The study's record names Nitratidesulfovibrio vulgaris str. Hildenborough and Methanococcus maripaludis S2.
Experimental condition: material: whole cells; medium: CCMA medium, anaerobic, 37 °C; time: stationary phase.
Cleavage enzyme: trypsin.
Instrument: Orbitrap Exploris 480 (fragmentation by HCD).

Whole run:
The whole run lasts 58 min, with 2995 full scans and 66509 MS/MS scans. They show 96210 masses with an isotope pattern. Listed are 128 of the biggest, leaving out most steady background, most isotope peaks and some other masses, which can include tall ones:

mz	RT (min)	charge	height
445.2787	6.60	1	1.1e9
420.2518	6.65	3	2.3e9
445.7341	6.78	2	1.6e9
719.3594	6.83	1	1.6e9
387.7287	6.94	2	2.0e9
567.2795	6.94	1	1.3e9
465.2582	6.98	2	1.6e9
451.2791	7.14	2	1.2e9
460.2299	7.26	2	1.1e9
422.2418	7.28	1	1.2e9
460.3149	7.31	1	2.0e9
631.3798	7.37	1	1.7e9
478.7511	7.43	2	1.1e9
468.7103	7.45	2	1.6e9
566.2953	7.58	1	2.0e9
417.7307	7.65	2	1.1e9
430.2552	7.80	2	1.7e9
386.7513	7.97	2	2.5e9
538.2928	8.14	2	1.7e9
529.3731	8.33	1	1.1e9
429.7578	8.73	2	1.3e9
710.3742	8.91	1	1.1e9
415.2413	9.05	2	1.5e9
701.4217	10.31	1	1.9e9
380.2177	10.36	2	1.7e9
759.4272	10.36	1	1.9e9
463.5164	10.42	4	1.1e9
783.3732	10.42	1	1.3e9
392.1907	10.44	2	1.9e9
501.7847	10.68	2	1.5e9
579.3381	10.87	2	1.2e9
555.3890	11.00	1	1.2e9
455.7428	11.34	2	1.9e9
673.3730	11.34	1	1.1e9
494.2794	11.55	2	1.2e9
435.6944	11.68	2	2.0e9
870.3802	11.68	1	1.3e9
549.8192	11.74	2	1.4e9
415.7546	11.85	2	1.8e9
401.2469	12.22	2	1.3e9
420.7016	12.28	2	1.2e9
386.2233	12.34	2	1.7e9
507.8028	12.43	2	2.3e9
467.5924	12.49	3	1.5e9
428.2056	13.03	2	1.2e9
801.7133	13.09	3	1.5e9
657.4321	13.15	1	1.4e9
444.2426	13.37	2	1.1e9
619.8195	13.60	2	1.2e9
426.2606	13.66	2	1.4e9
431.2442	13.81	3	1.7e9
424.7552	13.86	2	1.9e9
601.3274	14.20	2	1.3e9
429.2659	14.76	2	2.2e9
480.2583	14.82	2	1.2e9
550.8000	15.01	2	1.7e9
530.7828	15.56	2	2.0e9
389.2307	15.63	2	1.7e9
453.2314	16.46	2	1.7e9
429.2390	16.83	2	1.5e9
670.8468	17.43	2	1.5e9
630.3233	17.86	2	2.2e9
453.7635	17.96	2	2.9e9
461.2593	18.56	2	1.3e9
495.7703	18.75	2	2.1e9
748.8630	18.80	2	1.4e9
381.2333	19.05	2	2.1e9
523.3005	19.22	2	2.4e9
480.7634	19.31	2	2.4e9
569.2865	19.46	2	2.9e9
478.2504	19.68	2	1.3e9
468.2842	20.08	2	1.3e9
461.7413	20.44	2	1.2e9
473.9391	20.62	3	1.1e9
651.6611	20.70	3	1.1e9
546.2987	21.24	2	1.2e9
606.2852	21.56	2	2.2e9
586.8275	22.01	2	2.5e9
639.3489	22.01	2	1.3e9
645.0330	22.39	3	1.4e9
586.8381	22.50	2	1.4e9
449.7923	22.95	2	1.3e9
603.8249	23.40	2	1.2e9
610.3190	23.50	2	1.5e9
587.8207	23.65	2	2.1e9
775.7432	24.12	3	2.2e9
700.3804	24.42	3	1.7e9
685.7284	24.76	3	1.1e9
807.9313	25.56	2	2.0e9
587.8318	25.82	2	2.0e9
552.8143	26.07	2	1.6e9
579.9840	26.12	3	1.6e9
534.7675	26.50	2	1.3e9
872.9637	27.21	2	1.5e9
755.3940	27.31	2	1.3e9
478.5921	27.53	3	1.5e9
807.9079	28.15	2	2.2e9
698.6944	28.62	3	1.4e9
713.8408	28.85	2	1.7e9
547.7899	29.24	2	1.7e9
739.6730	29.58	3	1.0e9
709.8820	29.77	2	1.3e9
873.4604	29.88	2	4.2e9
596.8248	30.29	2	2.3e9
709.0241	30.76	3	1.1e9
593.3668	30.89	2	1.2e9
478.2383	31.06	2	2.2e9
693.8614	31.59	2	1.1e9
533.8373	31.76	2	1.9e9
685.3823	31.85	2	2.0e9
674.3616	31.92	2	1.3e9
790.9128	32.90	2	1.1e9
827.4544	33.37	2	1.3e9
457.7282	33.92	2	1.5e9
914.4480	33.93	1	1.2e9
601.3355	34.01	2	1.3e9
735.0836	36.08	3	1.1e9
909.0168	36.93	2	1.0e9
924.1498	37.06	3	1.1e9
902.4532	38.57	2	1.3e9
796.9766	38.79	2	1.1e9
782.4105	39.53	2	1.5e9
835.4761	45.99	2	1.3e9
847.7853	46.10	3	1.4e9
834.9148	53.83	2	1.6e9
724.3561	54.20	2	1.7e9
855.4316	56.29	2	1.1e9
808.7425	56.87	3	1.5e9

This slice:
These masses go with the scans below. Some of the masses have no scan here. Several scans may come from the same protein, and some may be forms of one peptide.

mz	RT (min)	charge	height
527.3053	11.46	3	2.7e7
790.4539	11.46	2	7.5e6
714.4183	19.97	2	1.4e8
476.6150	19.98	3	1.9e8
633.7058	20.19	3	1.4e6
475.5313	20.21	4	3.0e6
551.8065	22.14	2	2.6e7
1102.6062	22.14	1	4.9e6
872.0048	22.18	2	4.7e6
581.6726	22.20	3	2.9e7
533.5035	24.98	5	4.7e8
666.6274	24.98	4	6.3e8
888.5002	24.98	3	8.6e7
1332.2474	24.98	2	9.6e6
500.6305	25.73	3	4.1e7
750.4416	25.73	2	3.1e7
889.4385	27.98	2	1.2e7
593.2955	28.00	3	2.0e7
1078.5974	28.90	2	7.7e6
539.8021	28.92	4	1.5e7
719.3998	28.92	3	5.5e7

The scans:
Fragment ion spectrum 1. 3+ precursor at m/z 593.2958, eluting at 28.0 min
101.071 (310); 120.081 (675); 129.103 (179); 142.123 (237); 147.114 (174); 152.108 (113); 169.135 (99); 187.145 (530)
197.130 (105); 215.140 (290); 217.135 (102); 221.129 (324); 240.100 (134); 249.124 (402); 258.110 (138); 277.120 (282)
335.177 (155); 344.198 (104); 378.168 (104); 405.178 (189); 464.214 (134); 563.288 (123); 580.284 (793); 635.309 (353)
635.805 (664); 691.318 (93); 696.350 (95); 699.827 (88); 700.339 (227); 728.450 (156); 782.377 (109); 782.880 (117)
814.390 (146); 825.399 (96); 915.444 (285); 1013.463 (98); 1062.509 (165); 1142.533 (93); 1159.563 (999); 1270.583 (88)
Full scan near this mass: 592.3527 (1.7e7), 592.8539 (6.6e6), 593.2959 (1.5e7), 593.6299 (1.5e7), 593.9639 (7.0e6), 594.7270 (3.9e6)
Best hit: LTFEQPFTNHVEGMK, firm
What each peak is: y10+ at 1159.563; y10++ at 580.284; immonium F at 120.081; y11-NH3++ at 635.805; a2+ at 187.145; TF internal at 249.124; y11-H2O++ at 635.309; TF-CO internal at 221.129; immonium Q at 101.071; b2+ at 215.140; y8+ at 915.444; FE internal at 277.120; FEQ internal at 405.178; y1-H2O+ at 129.103; y1+ at 147.114; y9+ at 1062.509; y3+ at 335.177; y7+ at 814.390; EQ internal at 258.110; EQ-H2O internal at 240.100; y5+ at 563.288; y13++ iso1 at 782.880; y13++ at 782.377; b2-H2O+ at 197.130; TFE internal at 378.168; b3-H2O+ at 344.198; PFTNHV internal at 696.350; y10-NH3+ at 1142.533; y12-H2O++ at 699.827; y11-NH3+ at 1270.583

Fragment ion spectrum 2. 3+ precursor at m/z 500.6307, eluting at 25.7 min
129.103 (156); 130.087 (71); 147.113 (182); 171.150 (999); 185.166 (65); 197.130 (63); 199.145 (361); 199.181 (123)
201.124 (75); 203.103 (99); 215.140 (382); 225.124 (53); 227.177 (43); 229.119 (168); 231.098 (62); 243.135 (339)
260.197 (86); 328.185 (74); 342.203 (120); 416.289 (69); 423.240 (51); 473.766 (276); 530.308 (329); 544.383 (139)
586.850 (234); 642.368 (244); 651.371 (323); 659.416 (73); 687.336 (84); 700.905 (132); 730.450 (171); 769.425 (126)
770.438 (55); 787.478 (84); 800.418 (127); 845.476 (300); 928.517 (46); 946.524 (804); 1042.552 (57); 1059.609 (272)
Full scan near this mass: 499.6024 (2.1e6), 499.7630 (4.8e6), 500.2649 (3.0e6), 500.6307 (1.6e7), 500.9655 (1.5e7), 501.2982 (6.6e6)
Best hit: VVELITDADKGVIK, firm
What each peak is: a2+ at 171.150; y9+ at 946.524; IT internal at 215.140; b2+ at 199.145; EL internal at 243.135; y10++ at 530.308; y12++ at 651.371; y8+ at 845.476; y9++ at 473.766; y10+ at 1059.609; y12-H2O++ at 642.368; y11++ at 586.850; y1+ at 147.113; y7+ at 730.450; VE internal at 229.119; y1-H2O+ at 129.103; y5+ at 544.383; y13++ at 700.905; LI-CO internal at 199.181; VEL internal at 342.203; y2+ at 260.197; VE-CO internal at 201.124; b3+ at 328.185; y6+ at 659.416; y1-NH3+ at 130.087; y4+ at 416.289; IT-H2O internal at 197.130; b7+ at 770.438; EL-H2O internal at 225.124; y8++ at 423.240; y9-H2O+ at 928.517; LI internal at 227.177

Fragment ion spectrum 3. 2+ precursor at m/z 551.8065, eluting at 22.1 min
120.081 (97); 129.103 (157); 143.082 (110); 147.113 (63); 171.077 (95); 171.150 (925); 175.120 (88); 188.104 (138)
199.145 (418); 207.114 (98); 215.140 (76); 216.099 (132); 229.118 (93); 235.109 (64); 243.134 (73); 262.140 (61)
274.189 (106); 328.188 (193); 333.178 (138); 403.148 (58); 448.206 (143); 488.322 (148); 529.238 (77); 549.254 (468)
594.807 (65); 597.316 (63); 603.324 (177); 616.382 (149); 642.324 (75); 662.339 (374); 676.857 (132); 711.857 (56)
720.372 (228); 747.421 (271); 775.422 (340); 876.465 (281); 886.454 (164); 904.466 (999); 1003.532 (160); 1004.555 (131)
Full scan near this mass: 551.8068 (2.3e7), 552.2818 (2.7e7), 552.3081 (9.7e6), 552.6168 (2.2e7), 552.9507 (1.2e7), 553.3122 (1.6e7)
Against scan 2, the neutral mass is about 397.27 Da lighter. The peaks in common include that scan's b2+, b3+ and y1+. Moved by the same mass: that scan's y6+ to 262.140 (y2+ here), y7+ to 333.178 (y3+ here), y8+ to 448.206 (y4+ here), y9+ to 549.254 (y5+ here), y10+ to 662.339 (y6+ here).
Best hit: VVELITDADK, firm
What each peak is: y8+ at 904.466; a2+ at 171.150; y5+ at 549.254; b2+ at 199.145; y6+ at 662.339; y7+ at 775.422; b3+ at 328.188; y8-H2O+ at 886.454; y9+ at 1003.532; y1-H2O+ at 129.103; y4+ at 448.206; y3+ at 333.178; VE internal at 229.118; IT internal at 215.140; EL internal at 243.134; y1+ at 147.113; y2+ at 262.140; TDAD internal at 403.148
Likely also present: NTSFSNKEMQTLVR [z=3] - y1+ at 175.120; b2+ at 216.099; y2+ at 274.189; y4+ at 488.322; y5+ at 616.382; y6+ at 747.421; y7+ at 876.465; y8+ at 1004.555

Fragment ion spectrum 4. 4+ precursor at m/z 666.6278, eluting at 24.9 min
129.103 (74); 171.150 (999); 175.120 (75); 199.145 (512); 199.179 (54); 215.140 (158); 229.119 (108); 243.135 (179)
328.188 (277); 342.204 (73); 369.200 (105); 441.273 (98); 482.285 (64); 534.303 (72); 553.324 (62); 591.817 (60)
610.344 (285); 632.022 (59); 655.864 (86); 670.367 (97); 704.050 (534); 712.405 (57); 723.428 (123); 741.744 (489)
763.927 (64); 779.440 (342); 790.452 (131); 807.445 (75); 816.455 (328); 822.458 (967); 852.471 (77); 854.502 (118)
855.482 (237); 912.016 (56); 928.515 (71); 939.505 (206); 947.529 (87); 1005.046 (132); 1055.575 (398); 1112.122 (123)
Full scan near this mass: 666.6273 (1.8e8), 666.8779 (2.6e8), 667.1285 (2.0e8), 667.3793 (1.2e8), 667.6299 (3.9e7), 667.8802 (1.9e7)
Relative to scan 2, the neutral mass is about 1163.61 Da heavier. Shared peaks include that scan's b2+ and b3+. Shifted by that mass, divided by the ion's charge: that scan's y8++ to 1005.046 (y19++ here), y9++ to 1055.575 (y20++ here), y10++ to 1112.122 (y21++ here).
Best hit: VVELITDADKGVIKDKSEIGAIGHR, firm
What each peak is: a2+ at 171.150; y23+++ at 822.458; y20+++ at 704.050; b2+ at 199.145; y21+++ at 741.744; y20++ at 1055.575; y22+++ at 779.440; y6+ at 610.344; b3+ at 328.188; y24+++ at 855.482; y9+ at 939.505; EL internal at 243.135; IT internal at 215.140; y19++ at 1005.046; y15++ at 790.452; y21++ at 1112.122; y7+ at 723.428; y16++ at 854.502; VE internal at 229.119; y3+ at 369.200; b4+ at 441.273; y19+++ at 670.367; y18++ at 947.529; y12++ at 655.864; y8+ at 852.471; y1+ at 175.120; VEL internal at 342.204; y10++ at 534.303; y4+ at 482.285; y5+ at 553.324; y11++ at 591.817; y18+++ at 632.022; y13++ at 712.405; y17++ at 912.016

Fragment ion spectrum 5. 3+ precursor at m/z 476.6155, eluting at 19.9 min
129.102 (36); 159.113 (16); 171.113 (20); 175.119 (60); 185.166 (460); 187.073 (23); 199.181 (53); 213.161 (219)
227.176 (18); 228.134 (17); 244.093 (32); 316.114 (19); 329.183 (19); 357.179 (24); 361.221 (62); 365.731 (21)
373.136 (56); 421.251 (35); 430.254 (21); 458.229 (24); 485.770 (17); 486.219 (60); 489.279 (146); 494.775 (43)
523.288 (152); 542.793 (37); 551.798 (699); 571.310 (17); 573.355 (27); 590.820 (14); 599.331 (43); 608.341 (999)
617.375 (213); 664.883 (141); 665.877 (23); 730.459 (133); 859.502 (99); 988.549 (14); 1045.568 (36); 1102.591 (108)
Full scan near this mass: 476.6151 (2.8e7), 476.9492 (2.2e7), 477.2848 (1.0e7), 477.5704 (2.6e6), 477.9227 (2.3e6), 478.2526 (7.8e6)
Best hit: VLLGGEEIKQSVR, firm
What each peak is: y11++ at 608.341; y10++ at 551.798; a2+ at 185.166; b2+ at 213.161; y5+ at 617.375; y9++ at 523.288; y4+ at 489.279; y12++ at 664.883; y6+ at 730.459; y10+ at 1102.591; y7+ at 859.502; y3+ at 361.221; y1+ at 175.119; GGEE internal at 373.136; LL-CO internal at 199.181; y8++ at 494.775; y11-H2O++ at 599.331; y10-H2O++ at 542.793; y9+ at 1045.568; y7-H2O++ at 421.251; GGE internal at 244.093; LGGE internal at 357.179; GE internal at 187.073; y6++ at 365.731; y7++ at 430.254; LG internal at 171.113; GEE internal at 316.114; LL internal at 227.176; y8-H2O++ at 485.770; LGG internal at 228.134; y8+ at 988.549

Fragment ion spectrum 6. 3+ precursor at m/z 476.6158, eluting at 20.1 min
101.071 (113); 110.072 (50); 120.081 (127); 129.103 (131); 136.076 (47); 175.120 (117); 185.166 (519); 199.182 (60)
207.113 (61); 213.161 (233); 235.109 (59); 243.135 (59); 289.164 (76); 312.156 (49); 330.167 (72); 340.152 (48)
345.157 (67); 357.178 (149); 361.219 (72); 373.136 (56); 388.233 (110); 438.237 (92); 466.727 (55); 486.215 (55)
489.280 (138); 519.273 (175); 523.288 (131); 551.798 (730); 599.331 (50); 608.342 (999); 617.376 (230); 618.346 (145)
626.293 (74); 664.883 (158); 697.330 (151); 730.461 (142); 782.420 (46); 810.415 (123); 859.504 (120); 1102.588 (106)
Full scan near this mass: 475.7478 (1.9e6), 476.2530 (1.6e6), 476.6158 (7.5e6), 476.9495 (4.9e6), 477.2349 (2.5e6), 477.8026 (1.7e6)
Same precursor as scan 5 and at about the same time. Recurring here: that scan's y5+, y6+, y7+, y9++, y10+, y10++, y11++ and y12++.
Best hit: VLLGGEEIKQSVR, firm
What each peak is: y11++ at 608.342; y10++ at 551.798; a2+ at 185.166; b2+ at 213.161; y5+ at 617.376; y12++ at 664.883; LGGE internal at 357.178; y6+ at 730.461; y4+ at 489.280; y9++ at 523.288; y7+ at 859.504; y1+ at 175.120; immonium Q at 101.071; y10+ at 1102.588; y3+ at 361.219; EI internal at 243.135; GGEE internal at 373.136; y11-H2O++ at 599.331
Likely also present: EARPGDAIVMVGGR [z=3] - y3+ at 289.164; y4+ at 388.233; y5+ at 519.273; y6+ at 618.346; b6+ at 626.293; b7+ at 697.330; b8+ at 810.415

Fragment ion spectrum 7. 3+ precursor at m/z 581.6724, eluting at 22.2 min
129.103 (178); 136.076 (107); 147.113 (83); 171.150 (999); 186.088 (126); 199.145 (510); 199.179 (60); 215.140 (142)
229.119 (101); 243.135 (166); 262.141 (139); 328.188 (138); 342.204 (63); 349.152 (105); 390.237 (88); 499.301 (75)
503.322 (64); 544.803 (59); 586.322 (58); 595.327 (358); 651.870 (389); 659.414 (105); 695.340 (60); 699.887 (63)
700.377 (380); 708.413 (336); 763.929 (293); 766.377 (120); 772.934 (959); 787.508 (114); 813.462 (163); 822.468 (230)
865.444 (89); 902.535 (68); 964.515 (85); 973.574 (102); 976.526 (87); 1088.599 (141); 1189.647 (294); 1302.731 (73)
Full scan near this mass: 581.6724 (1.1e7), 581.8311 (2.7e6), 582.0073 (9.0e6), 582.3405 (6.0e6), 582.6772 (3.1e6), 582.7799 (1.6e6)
Compared with scan 2, this peptide measures about 243.13 Da heavier. Recurring here: that scan's b2+, b3+ and y1+. Shifted by that mass: that scan's y2+ to 503.322 (y4+ here), y4+ to 659.414 (y6+ here), y5+ to 787.508 (y7+ here), y6+ to 902.535 (y8+ here), y7+ to 973.574 (y9+ here).
Best hit: VVELITDADKGVIKDK, firm
What each peak is: a2+ at 171.150; y14++ at 772.934; b2+ at 199.145; y12++ at 651.870; y11++ at 595.327; y13++ at 708.413; y11+ at 1189.647; y14-H2O++ at 763.929; y15++ at 822.468; y1-H2O+ at 129.103; EL internal at 243.135; y15-H2O++ at 813.462; IT internal at 215.140; y10+ at 1088.599; y2+ at 262.141; b3+ at 328.188; y7+ at 787.508; y6+ at 659.414; y9+ at 973.574; VE internal at 229.119; y3+ at 390.237; y1+ at 147.113; y12+ at 1302.731; y8+ at 902.535; y4+ at 503.322; VEL internal at 342.204; y10++ at 544.803; y11-H2O++ at 586.322
Likely also present: VVVVAGYGDVGK [z=2] - y7+ at 695.340; y8+ at 766.377; y9+ at 865.444; y10+ at 964.515

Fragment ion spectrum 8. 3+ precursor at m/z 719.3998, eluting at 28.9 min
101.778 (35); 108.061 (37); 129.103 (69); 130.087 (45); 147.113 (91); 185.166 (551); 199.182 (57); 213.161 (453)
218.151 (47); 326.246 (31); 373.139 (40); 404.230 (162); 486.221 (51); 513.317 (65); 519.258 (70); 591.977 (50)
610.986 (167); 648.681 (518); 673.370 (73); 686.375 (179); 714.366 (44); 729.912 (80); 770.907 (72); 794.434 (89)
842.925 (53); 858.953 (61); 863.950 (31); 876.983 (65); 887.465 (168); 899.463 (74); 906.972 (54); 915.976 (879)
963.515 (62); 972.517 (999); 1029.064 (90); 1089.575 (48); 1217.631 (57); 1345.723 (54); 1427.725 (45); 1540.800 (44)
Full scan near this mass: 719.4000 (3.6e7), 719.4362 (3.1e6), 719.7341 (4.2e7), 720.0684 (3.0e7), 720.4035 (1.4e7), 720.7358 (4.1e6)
Relative to scan 6, the neutral mass is about 728.35 Da heavier. Shared peaks include that scan's b2+. Moved by the same mass, divided by the ion's charge: scan 6's y3+ to 1089.575 (y9+ here), y4+ to 1217.631 (y10+ here), y5+ to 1345.723 (y11+ here), y9++ to 887.465 (y15++ here), y10++ to 915.976 (y16++ here).
Best hit: VLLGGEEIKQSVRIDDWAK, firm
What each peak is: y17++ at 972.517; y16++ at 915.976; a2+ at 185.166; y17+++ at 648.681; b2+ at 213.161; y18+++ at 686.375; y15++ at 887.465; y16+++ at 610.986; y3+ at 404.230; y1+ at 147.113; y18++ at 1029.064; y13++ at 794.434; y12++ at 729.912; y11++ at 673.370; y4+ at 519.258; y1-H2O+ at 129.103; b16++ at 876.983; y17-H2O++ at 963.515; y14++ at 858.953; y10+ at 1217.631; y16-H2O++ at 906.972; y11+ at 1345.723; y9+ at 1089.575; y2+ at 218.151; y1-NH3+ at 130.087; GGEE internal at 373.139; b3+ at 326.246

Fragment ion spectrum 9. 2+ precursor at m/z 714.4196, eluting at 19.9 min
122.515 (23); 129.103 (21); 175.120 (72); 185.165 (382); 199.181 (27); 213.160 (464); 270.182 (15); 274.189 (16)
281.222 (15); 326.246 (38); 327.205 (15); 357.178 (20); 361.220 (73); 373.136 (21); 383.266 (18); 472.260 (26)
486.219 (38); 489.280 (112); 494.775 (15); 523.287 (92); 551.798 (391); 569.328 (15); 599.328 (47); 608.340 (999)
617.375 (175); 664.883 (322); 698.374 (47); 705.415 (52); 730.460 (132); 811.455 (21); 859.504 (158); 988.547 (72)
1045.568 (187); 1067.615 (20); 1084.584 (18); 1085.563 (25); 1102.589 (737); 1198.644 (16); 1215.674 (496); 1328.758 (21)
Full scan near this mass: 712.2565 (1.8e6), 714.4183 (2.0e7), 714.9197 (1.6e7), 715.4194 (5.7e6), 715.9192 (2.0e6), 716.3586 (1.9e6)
Same neutral mass as scan 5, in a different charge state and at about the same time. Shared peaks include scan 5's y8+, y8++, y9+, y9++, y10+, y10++, y11++ and y12++.
Best hit: VLLGGEEIKQSVR, firm
What each peak is: y11++ at 608.340; y10+ at 1102.589; y11+ at 1215.674; b2+ at 213.160; y10++ at 551.798; a2+ at 185.165; y12++ at 664.883; y9+ at 1045.568; y5+ at 617.375; y7+ at 859.504; y6+ at 730.460; y4+ at 489.280; y9++ at 523.287; y3+ at 361.220; y8+ at 988.547; y1+ at 175.120; parent-H2O++ at 705.415; b7+ at 698.374; b3+ at 326.246; y10-NH3+ at 1085.563; y12+ at 1328.758; GGEE internal at 373.136; b8+ at 811.455; b10+ at 1067.615; LGGE internal at 357.178; b4+ at 383.266; y10-H2O+ at 1084.584; y2+ at 274.189; y11-NH3+ at 1198.644; b6+ at 569.328; y8++ at 494.775

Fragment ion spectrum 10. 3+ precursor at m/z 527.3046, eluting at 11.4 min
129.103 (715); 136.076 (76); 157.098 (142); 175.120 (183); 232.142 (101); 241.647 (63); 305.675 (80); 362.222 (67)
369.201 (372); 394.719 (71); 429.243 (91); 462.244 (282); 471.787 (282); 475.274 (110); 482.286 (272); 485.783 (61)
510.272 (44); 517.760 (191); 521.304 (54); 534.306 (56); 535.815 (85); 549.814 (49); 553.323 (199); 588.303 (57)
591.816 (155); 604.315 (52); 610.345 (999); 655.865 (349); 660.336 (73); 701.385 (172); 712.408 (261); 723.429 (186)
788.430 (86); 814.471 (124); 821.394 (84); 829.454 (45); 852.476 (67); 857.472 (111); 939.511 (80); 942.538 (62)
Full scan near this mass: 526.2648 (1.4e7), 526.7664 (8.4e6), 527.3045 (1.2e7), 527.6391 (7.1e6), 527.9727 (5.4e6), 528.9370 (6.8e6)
Compared with scan 4, the neutral mass is about 1083.59 Da lighter. Shared peaks include that scan's y6+, y7+, y8+, y9+, y10++, y11++, y12++ and y13++.
Best hit: GVIKDKSEIGAIGHR, firm
What each peak is: y6+ at 610.345; a2+ at 129.103; y3+ at 369.201; y12++ at 655.865; y4+ at 482.286; y13++ at 712.408; y5+ at 553.323; y7+ at 723.429; y1+ at 175.120; y11++ at 591.816; b2+ at 157.098; b8+ at 857.472; y13+++ at 475.274; b8++ at 429.243; y6++ at 305.675; y9+ at 939.511; y8+ at 852.476; y7++ at 362.222; y4++ at 241.647; b9++ at 485.783; y10++ at 534.306; parent-H2O+++ at 521.304; b11++ at 549.814

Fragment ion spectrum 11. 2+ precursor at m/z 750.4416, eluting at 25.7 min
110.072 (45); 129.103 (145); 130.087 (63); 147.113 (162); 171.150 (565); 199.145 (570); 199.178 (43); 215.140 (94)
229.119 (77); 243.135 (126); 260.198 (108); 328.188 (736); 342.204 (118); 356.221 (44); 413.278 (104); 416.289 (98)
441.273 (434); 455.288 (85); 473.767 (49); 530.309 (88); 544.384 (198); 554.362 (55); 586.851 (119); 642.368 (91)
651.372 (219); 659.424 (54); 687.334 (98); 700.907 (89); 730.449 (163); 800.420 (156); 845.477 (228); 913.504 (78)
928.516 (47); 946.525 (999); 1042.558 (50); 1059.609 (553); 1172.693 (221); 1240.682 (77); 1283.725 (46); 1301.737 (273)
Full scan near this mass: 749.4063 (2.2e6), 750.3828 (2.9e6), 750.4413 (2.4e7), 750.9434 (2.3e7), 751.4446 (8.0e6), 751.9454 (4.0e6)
The same neutral mass as scan 2, at another charge and at about the same time. The peaks in common include that scan's y8+, y9+, y9++, y10+, y10++, y11++, y12++ and y13++.
Best hit: VVELITDADKGVIK, firm
What each peak is: y9+ at 946.525; b3+ at 328.188; b2+ at 199.145; a2+ at 171.150; y10+ at 1059.609; b4+ at 441.273; y12+ at 1301.737; y8+ at 845.477; y11+ at 1172.693; y12++ at 651.372; y5+ at 544.384; y7+ at 730.449; y1+ at 147.113; y1-H2O+ at 129.103; EL internal at 243.135; y11++ at 586.851; VEL internal at 342.204; y2+ at 260.198; a4+ at 413.278; y4+ at 416.289; IT internal at 215.140; y12-H2O++ at 642.368; y13++ at 700.907; y10++ at 530.309; VELI internal at 455.288; VE internal at 229.119; b12+ at 1240.682; y1-NH3+ at 130.087; b5+ at 554.362; y9++ at 473.767; y9-H2O+ at 928.516; y12-H2O+ at 1283.725; ELI internal at 356.221

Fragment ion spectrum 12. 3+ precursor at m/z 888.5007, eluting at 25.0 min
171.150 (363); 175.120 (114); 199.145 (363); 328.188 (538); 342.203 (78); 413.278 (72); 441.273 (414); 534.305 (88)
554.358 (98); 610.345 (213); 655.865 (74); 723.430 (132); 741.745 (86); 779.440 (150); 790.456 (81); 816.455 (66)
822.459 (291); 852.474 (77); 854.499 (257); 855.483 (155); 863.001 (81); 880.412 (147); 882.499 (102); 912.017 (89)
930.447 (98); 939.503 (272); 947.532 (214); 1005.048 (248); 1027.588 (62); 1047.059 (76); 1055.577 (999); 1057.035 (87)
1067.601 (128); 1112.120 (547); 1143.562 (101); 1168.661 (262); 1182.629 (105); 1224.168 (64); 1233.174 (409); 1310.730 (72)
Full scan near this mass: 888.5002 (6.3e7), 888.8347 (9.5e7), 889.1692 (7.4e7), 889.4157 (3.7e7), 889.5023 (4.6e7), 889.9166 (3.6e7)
Same neutral mass as scan 4, in a different charge state and at about the same time. Shared peaks include scan 4's y17++, y18++, y19++, y20++, y21++, y22+++, y23+++ and y24+++.
Best hit: VVELITDADKGVIKDKSEIGAIGHR, firm
What each peak is: y20++ at 1055.577; y21++ at 1112.120; b3+ at 328.188; b4+ at 441.273; y23++ at 1233.174; b2+ at 199.145; a2+ at 171.150; y23+++ at 822.459; y9+ at 939.503; y22++ at 1168.661; y16++ at 854.499; y19++ at 1005.048; y18++ at 947.532; y6+ at 610.345; y24+++ at 855.483; y22+++ at 779.440; y7+ at 723.430; y10+ at 1067.601; y1+ at 175.120; y11+ at 1182.629; parent-H2O+++ at 882.499; b5+ at 554.358; y17++ at 912.017; y10++ at 534.305; b16++ at 863.001; y15++ at 790.456; VEL internal at 342.203; y8+ at 852.474; y20-NH3++ at 1047.059; y12++ at 655.865; y12+ at 1310.730; a4+ at 413.278; y23-H2O++ at 1224.168; b19++ at 1027.588

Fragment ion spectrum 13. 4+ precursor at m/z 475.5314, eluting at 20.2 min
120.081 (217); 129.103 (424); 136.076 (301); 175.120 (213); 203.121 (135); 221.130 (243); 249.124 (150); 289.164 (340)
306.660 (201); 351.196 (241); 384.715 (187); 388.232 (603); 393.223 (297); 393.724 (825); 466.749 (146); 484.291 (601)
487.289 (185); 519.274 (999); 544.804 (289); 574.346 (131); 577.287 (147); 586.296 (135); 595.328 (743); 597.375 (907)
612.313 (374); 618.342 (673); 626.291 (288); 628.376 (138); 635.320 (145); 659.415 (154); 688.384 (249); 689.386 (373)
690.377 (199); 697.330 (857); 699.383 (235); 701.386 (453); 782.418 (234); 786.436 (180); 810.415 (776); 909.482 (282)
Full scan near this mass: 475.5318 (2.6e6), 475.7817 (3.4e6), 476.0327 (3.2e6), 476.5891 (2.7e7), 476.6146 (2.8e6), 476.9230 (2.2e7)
Relative to scan 7, the neutral mass is about 156.10 Da heavier. Recurring here: that scan's y6+, y10++ and y11++. Shifted by that mass: that scan's b3+ to 484.291 (b4+ here).
Best hit: RVVELITDADKGVIKDK, good
What each peak is: b5+ at 597.375; y11++ at 595.328; b4+ at 484.291; y1-H2O+ at 129.103; y10++ at 544.804; b2-NH3++ at 120.081; b13-NH3++ at 690.377; y9++ at 487.289; y6+ at 659.415

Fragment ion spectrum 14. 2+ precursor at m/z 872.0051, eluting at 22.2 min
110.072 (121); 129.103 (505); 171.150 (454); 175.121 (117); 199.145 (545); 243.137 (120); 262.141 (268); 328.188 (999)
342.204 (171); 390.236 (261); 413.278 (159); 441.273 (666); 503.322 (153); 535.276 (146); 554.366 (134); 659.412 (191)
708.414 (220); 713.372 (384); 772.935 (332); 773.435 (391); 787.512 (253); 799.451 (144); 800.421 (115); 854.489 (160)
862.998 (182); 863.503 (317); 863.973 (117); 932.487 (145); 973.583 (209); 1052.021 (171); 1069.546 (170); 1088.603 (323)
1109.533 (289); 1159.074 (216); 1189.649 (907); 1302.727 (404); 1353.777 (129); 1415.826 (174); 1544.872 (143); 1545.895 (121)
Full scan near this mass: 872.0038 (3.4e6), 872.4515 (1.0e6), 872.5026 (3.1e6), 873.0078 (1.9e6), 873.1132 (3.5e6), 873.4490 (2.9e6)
The same neutral mass as scan 7, in a different charge state and at about the same time. Recurring here: scan 7's y6+, y7+, y9+, y10+, y11+, y12+, y13++ and y14++.
Best hit: VVELITDADKGVIKDK, firm
What each peak is: b3+ at 328.188; y11+ at 1189.649; b4+ at 441.273; b2+ at 199.145; y1-H2O+ at 129.103; a2+ at 171.150; y12+ at 1302.727; y14++ iso1 at 773.435; y14++ at 772.935; y10+ at 1088.603; parent-H2O++ iso1 at 863.503; y2+ at 262.141; y3+ at 390.236; y7+ at 787.512; y13++ at 708.414; y9+ at 973.583; y6+ at 659.412; parent-H2O++ at 862.998; y13+ at 1415.826; VEL internal at 342.204; a4+ at 413.278; y4+ at 503.322; y14+ at 1544.872; b13+ at 1353.777; EL internal at 243.137

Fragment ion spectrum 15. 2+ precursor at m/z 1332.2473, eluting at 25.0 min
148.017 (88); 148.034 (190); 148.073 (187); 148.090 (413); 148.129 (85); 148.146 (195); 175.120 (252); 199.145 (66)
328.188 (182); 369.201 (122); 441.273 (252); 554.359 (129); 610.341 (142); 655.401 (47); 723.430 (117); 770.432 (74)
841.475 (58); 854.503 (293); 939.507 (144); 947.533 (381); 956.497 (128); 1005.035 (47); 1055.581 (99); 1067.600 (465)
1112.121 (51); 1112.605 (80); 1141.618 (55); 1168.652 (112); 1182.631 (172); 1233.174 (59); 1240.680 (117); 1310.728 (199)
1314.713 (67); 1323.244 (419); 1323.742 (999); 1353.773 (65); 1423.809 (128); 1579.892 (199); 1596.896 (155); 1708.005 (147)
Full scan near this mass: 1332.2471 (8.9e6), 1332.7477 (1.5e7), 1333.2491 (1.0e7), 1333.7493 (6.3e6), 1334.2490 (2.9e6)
The same neutral mass as scan 12, at another charge and at about the same time. Recurring here: that scan's y12+, y16++, y18++, y19++, y20++, y21++, y22++ and y23++.
Best hit: VVELITDADKGVIKDKSEIGAIGHR, firm
What each peak is: parent-NH3++ at 1323.742; y10+ at 1067.600; parent-H2O++ at 1323.244; y18++ at 947.533; y16++ at 854.503; y1+ at 175.120; b4+ at 441.273; y12+ at 1310.728; y15+ at 1579.892; b3+ at 328.188; y11+ at 1182.631; b15+ at 1596.896; y16+ at 1708.005; y9+ at 939.507; y6+ at 610.341; b5+ at 554.359; y13+ at 1423.809; b9+ at 956.497; y3+ at 369.201; b12+ at 1240.680; y7+ at 723.430; y22++ at 1168.652; y20++ at 1055.581; b7+ at 770.432; b2+ at 199.145; b13+ at 1353.773; y23++ at 1233.174; b8+ at 841.475; b11+ at 1141.618; y21++ at 1112.121; b6+ at 655.401; y19++ at 1005.035

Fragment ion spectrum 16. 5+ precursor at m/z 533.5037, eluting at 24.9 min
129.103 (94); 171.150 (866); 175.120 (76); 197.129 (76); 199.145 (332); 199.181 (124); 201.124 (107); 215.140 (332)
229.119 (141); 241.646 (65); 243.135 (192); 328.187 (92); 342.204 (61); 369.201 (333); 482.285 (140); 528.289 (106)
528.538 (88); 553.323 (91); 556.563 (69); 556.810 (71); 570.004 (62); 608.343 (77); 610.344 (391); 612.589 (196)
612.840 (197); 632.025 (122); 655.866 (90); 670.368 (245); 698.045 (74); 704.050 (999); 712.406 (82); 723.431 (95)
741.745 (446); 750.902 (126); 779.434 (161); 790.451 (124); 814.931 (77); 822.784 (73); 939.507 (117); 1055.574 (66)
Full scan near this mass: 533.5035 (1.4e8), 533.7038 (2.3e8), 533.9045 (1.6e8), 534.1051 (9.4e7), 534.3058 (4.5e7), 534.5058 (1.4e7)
The same neutral mass as scan 4, at another charge and at about the same time. Recurring here: that scan's y13++, y15++, y18+++, y19+++, y20++, y20+++, y21+++ and y22+++.
Best hit: VVELITDADKGVIKDKSEIGAIGHR, firm
What each peak is: y20+++ at 704.050; a2+ at 171.150; y21+++ at 741.745; y6+ at 610.344; y3+ at 369.201; IT internal at 215.140; b2+ at 199.145; y19+++ at 670.368; EL internal at 243.135; y22+++ at 779.434; VE internal at 229.119; y4+ at 482.285; y15++ at 790.451; y18+++ at 632.025; y9+ at 939.507; VE-CO internal at 201.124; y7+ at 723.431; b3+ at 328.187; y5+ at 553.323; y12++ at 655.866; y13++ at 712.406; y17+++ at 608.343; y1+ at 175.120; IT-H2O internal at 197.129; y20++ at 1055.574; y4++ at 241.646; y16+++ at 570.004; VEL internal at 342.204

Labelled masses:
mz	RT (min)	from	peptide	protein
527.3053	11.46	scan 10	GVIKDKSEIGAIGHR	ackA
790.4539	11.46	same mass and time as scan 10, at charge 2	GVIKDKSEIGAIGHR	ackA
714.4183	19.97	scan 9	VLLGGEEIKQSVR	ackA
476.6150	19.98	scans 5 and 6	VLLGGEEIKQSVR	ackA
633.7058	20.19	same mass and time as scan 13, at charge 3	RVVELITDADKGVIKDK	ackA
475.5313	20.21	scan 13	RVVELITDADKGVIKDK	ackA
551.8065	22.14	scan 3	VVELITDADK	ackA
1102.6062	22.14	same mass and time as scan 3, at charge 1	VVELITDADK	ackA
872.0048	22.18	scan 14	VVELITDADKGVIKDK	ackA
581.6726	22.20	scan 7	VVELITDADKGVIKDK	ackA
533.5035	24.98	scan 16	VVELITDADKGVIKDKSEIGAIGHR	ackA
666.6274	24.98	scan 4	VVELITDADKGVIKDKSEIGAIGHR	ackA
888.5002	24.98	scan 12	VVELITDADKGVIKDKSEIGAIGHR	ackA
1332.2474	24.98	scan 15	VVELITDADKGVIKDKSEIGAIGHR	ackA
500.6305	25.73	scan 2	VVELITDADKGVIK	ackA
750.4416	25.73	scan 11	VVELITDADKGVIK	ackA
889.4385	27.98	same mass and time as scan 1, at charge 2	LTFEQPFTNHVEGMK	ackA
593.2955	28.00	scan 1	LTFEQPFTNHVEGMK	ackA
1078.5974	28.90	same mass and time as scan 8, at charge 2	VLLGGEEIKQSVRIDDWAK	ackA
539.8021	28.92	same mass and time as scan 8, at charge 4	VLLGGEEIKQSVRIDDWAK	ackA
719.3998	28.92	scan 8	VLLGGEEIKQSVRIDDWAK	ackA

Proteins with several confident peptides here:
- Scans 1, 2, 3, 4, 5, 6, 7, 8, 9, 10, 11, 12, 13, 14, 15 and 16: 9 peptides of Acetate kinase (ackA, Q726S6, Nitratidesulfovibrio vulgaris). These scans cover residues 55-114 of its 402 residues.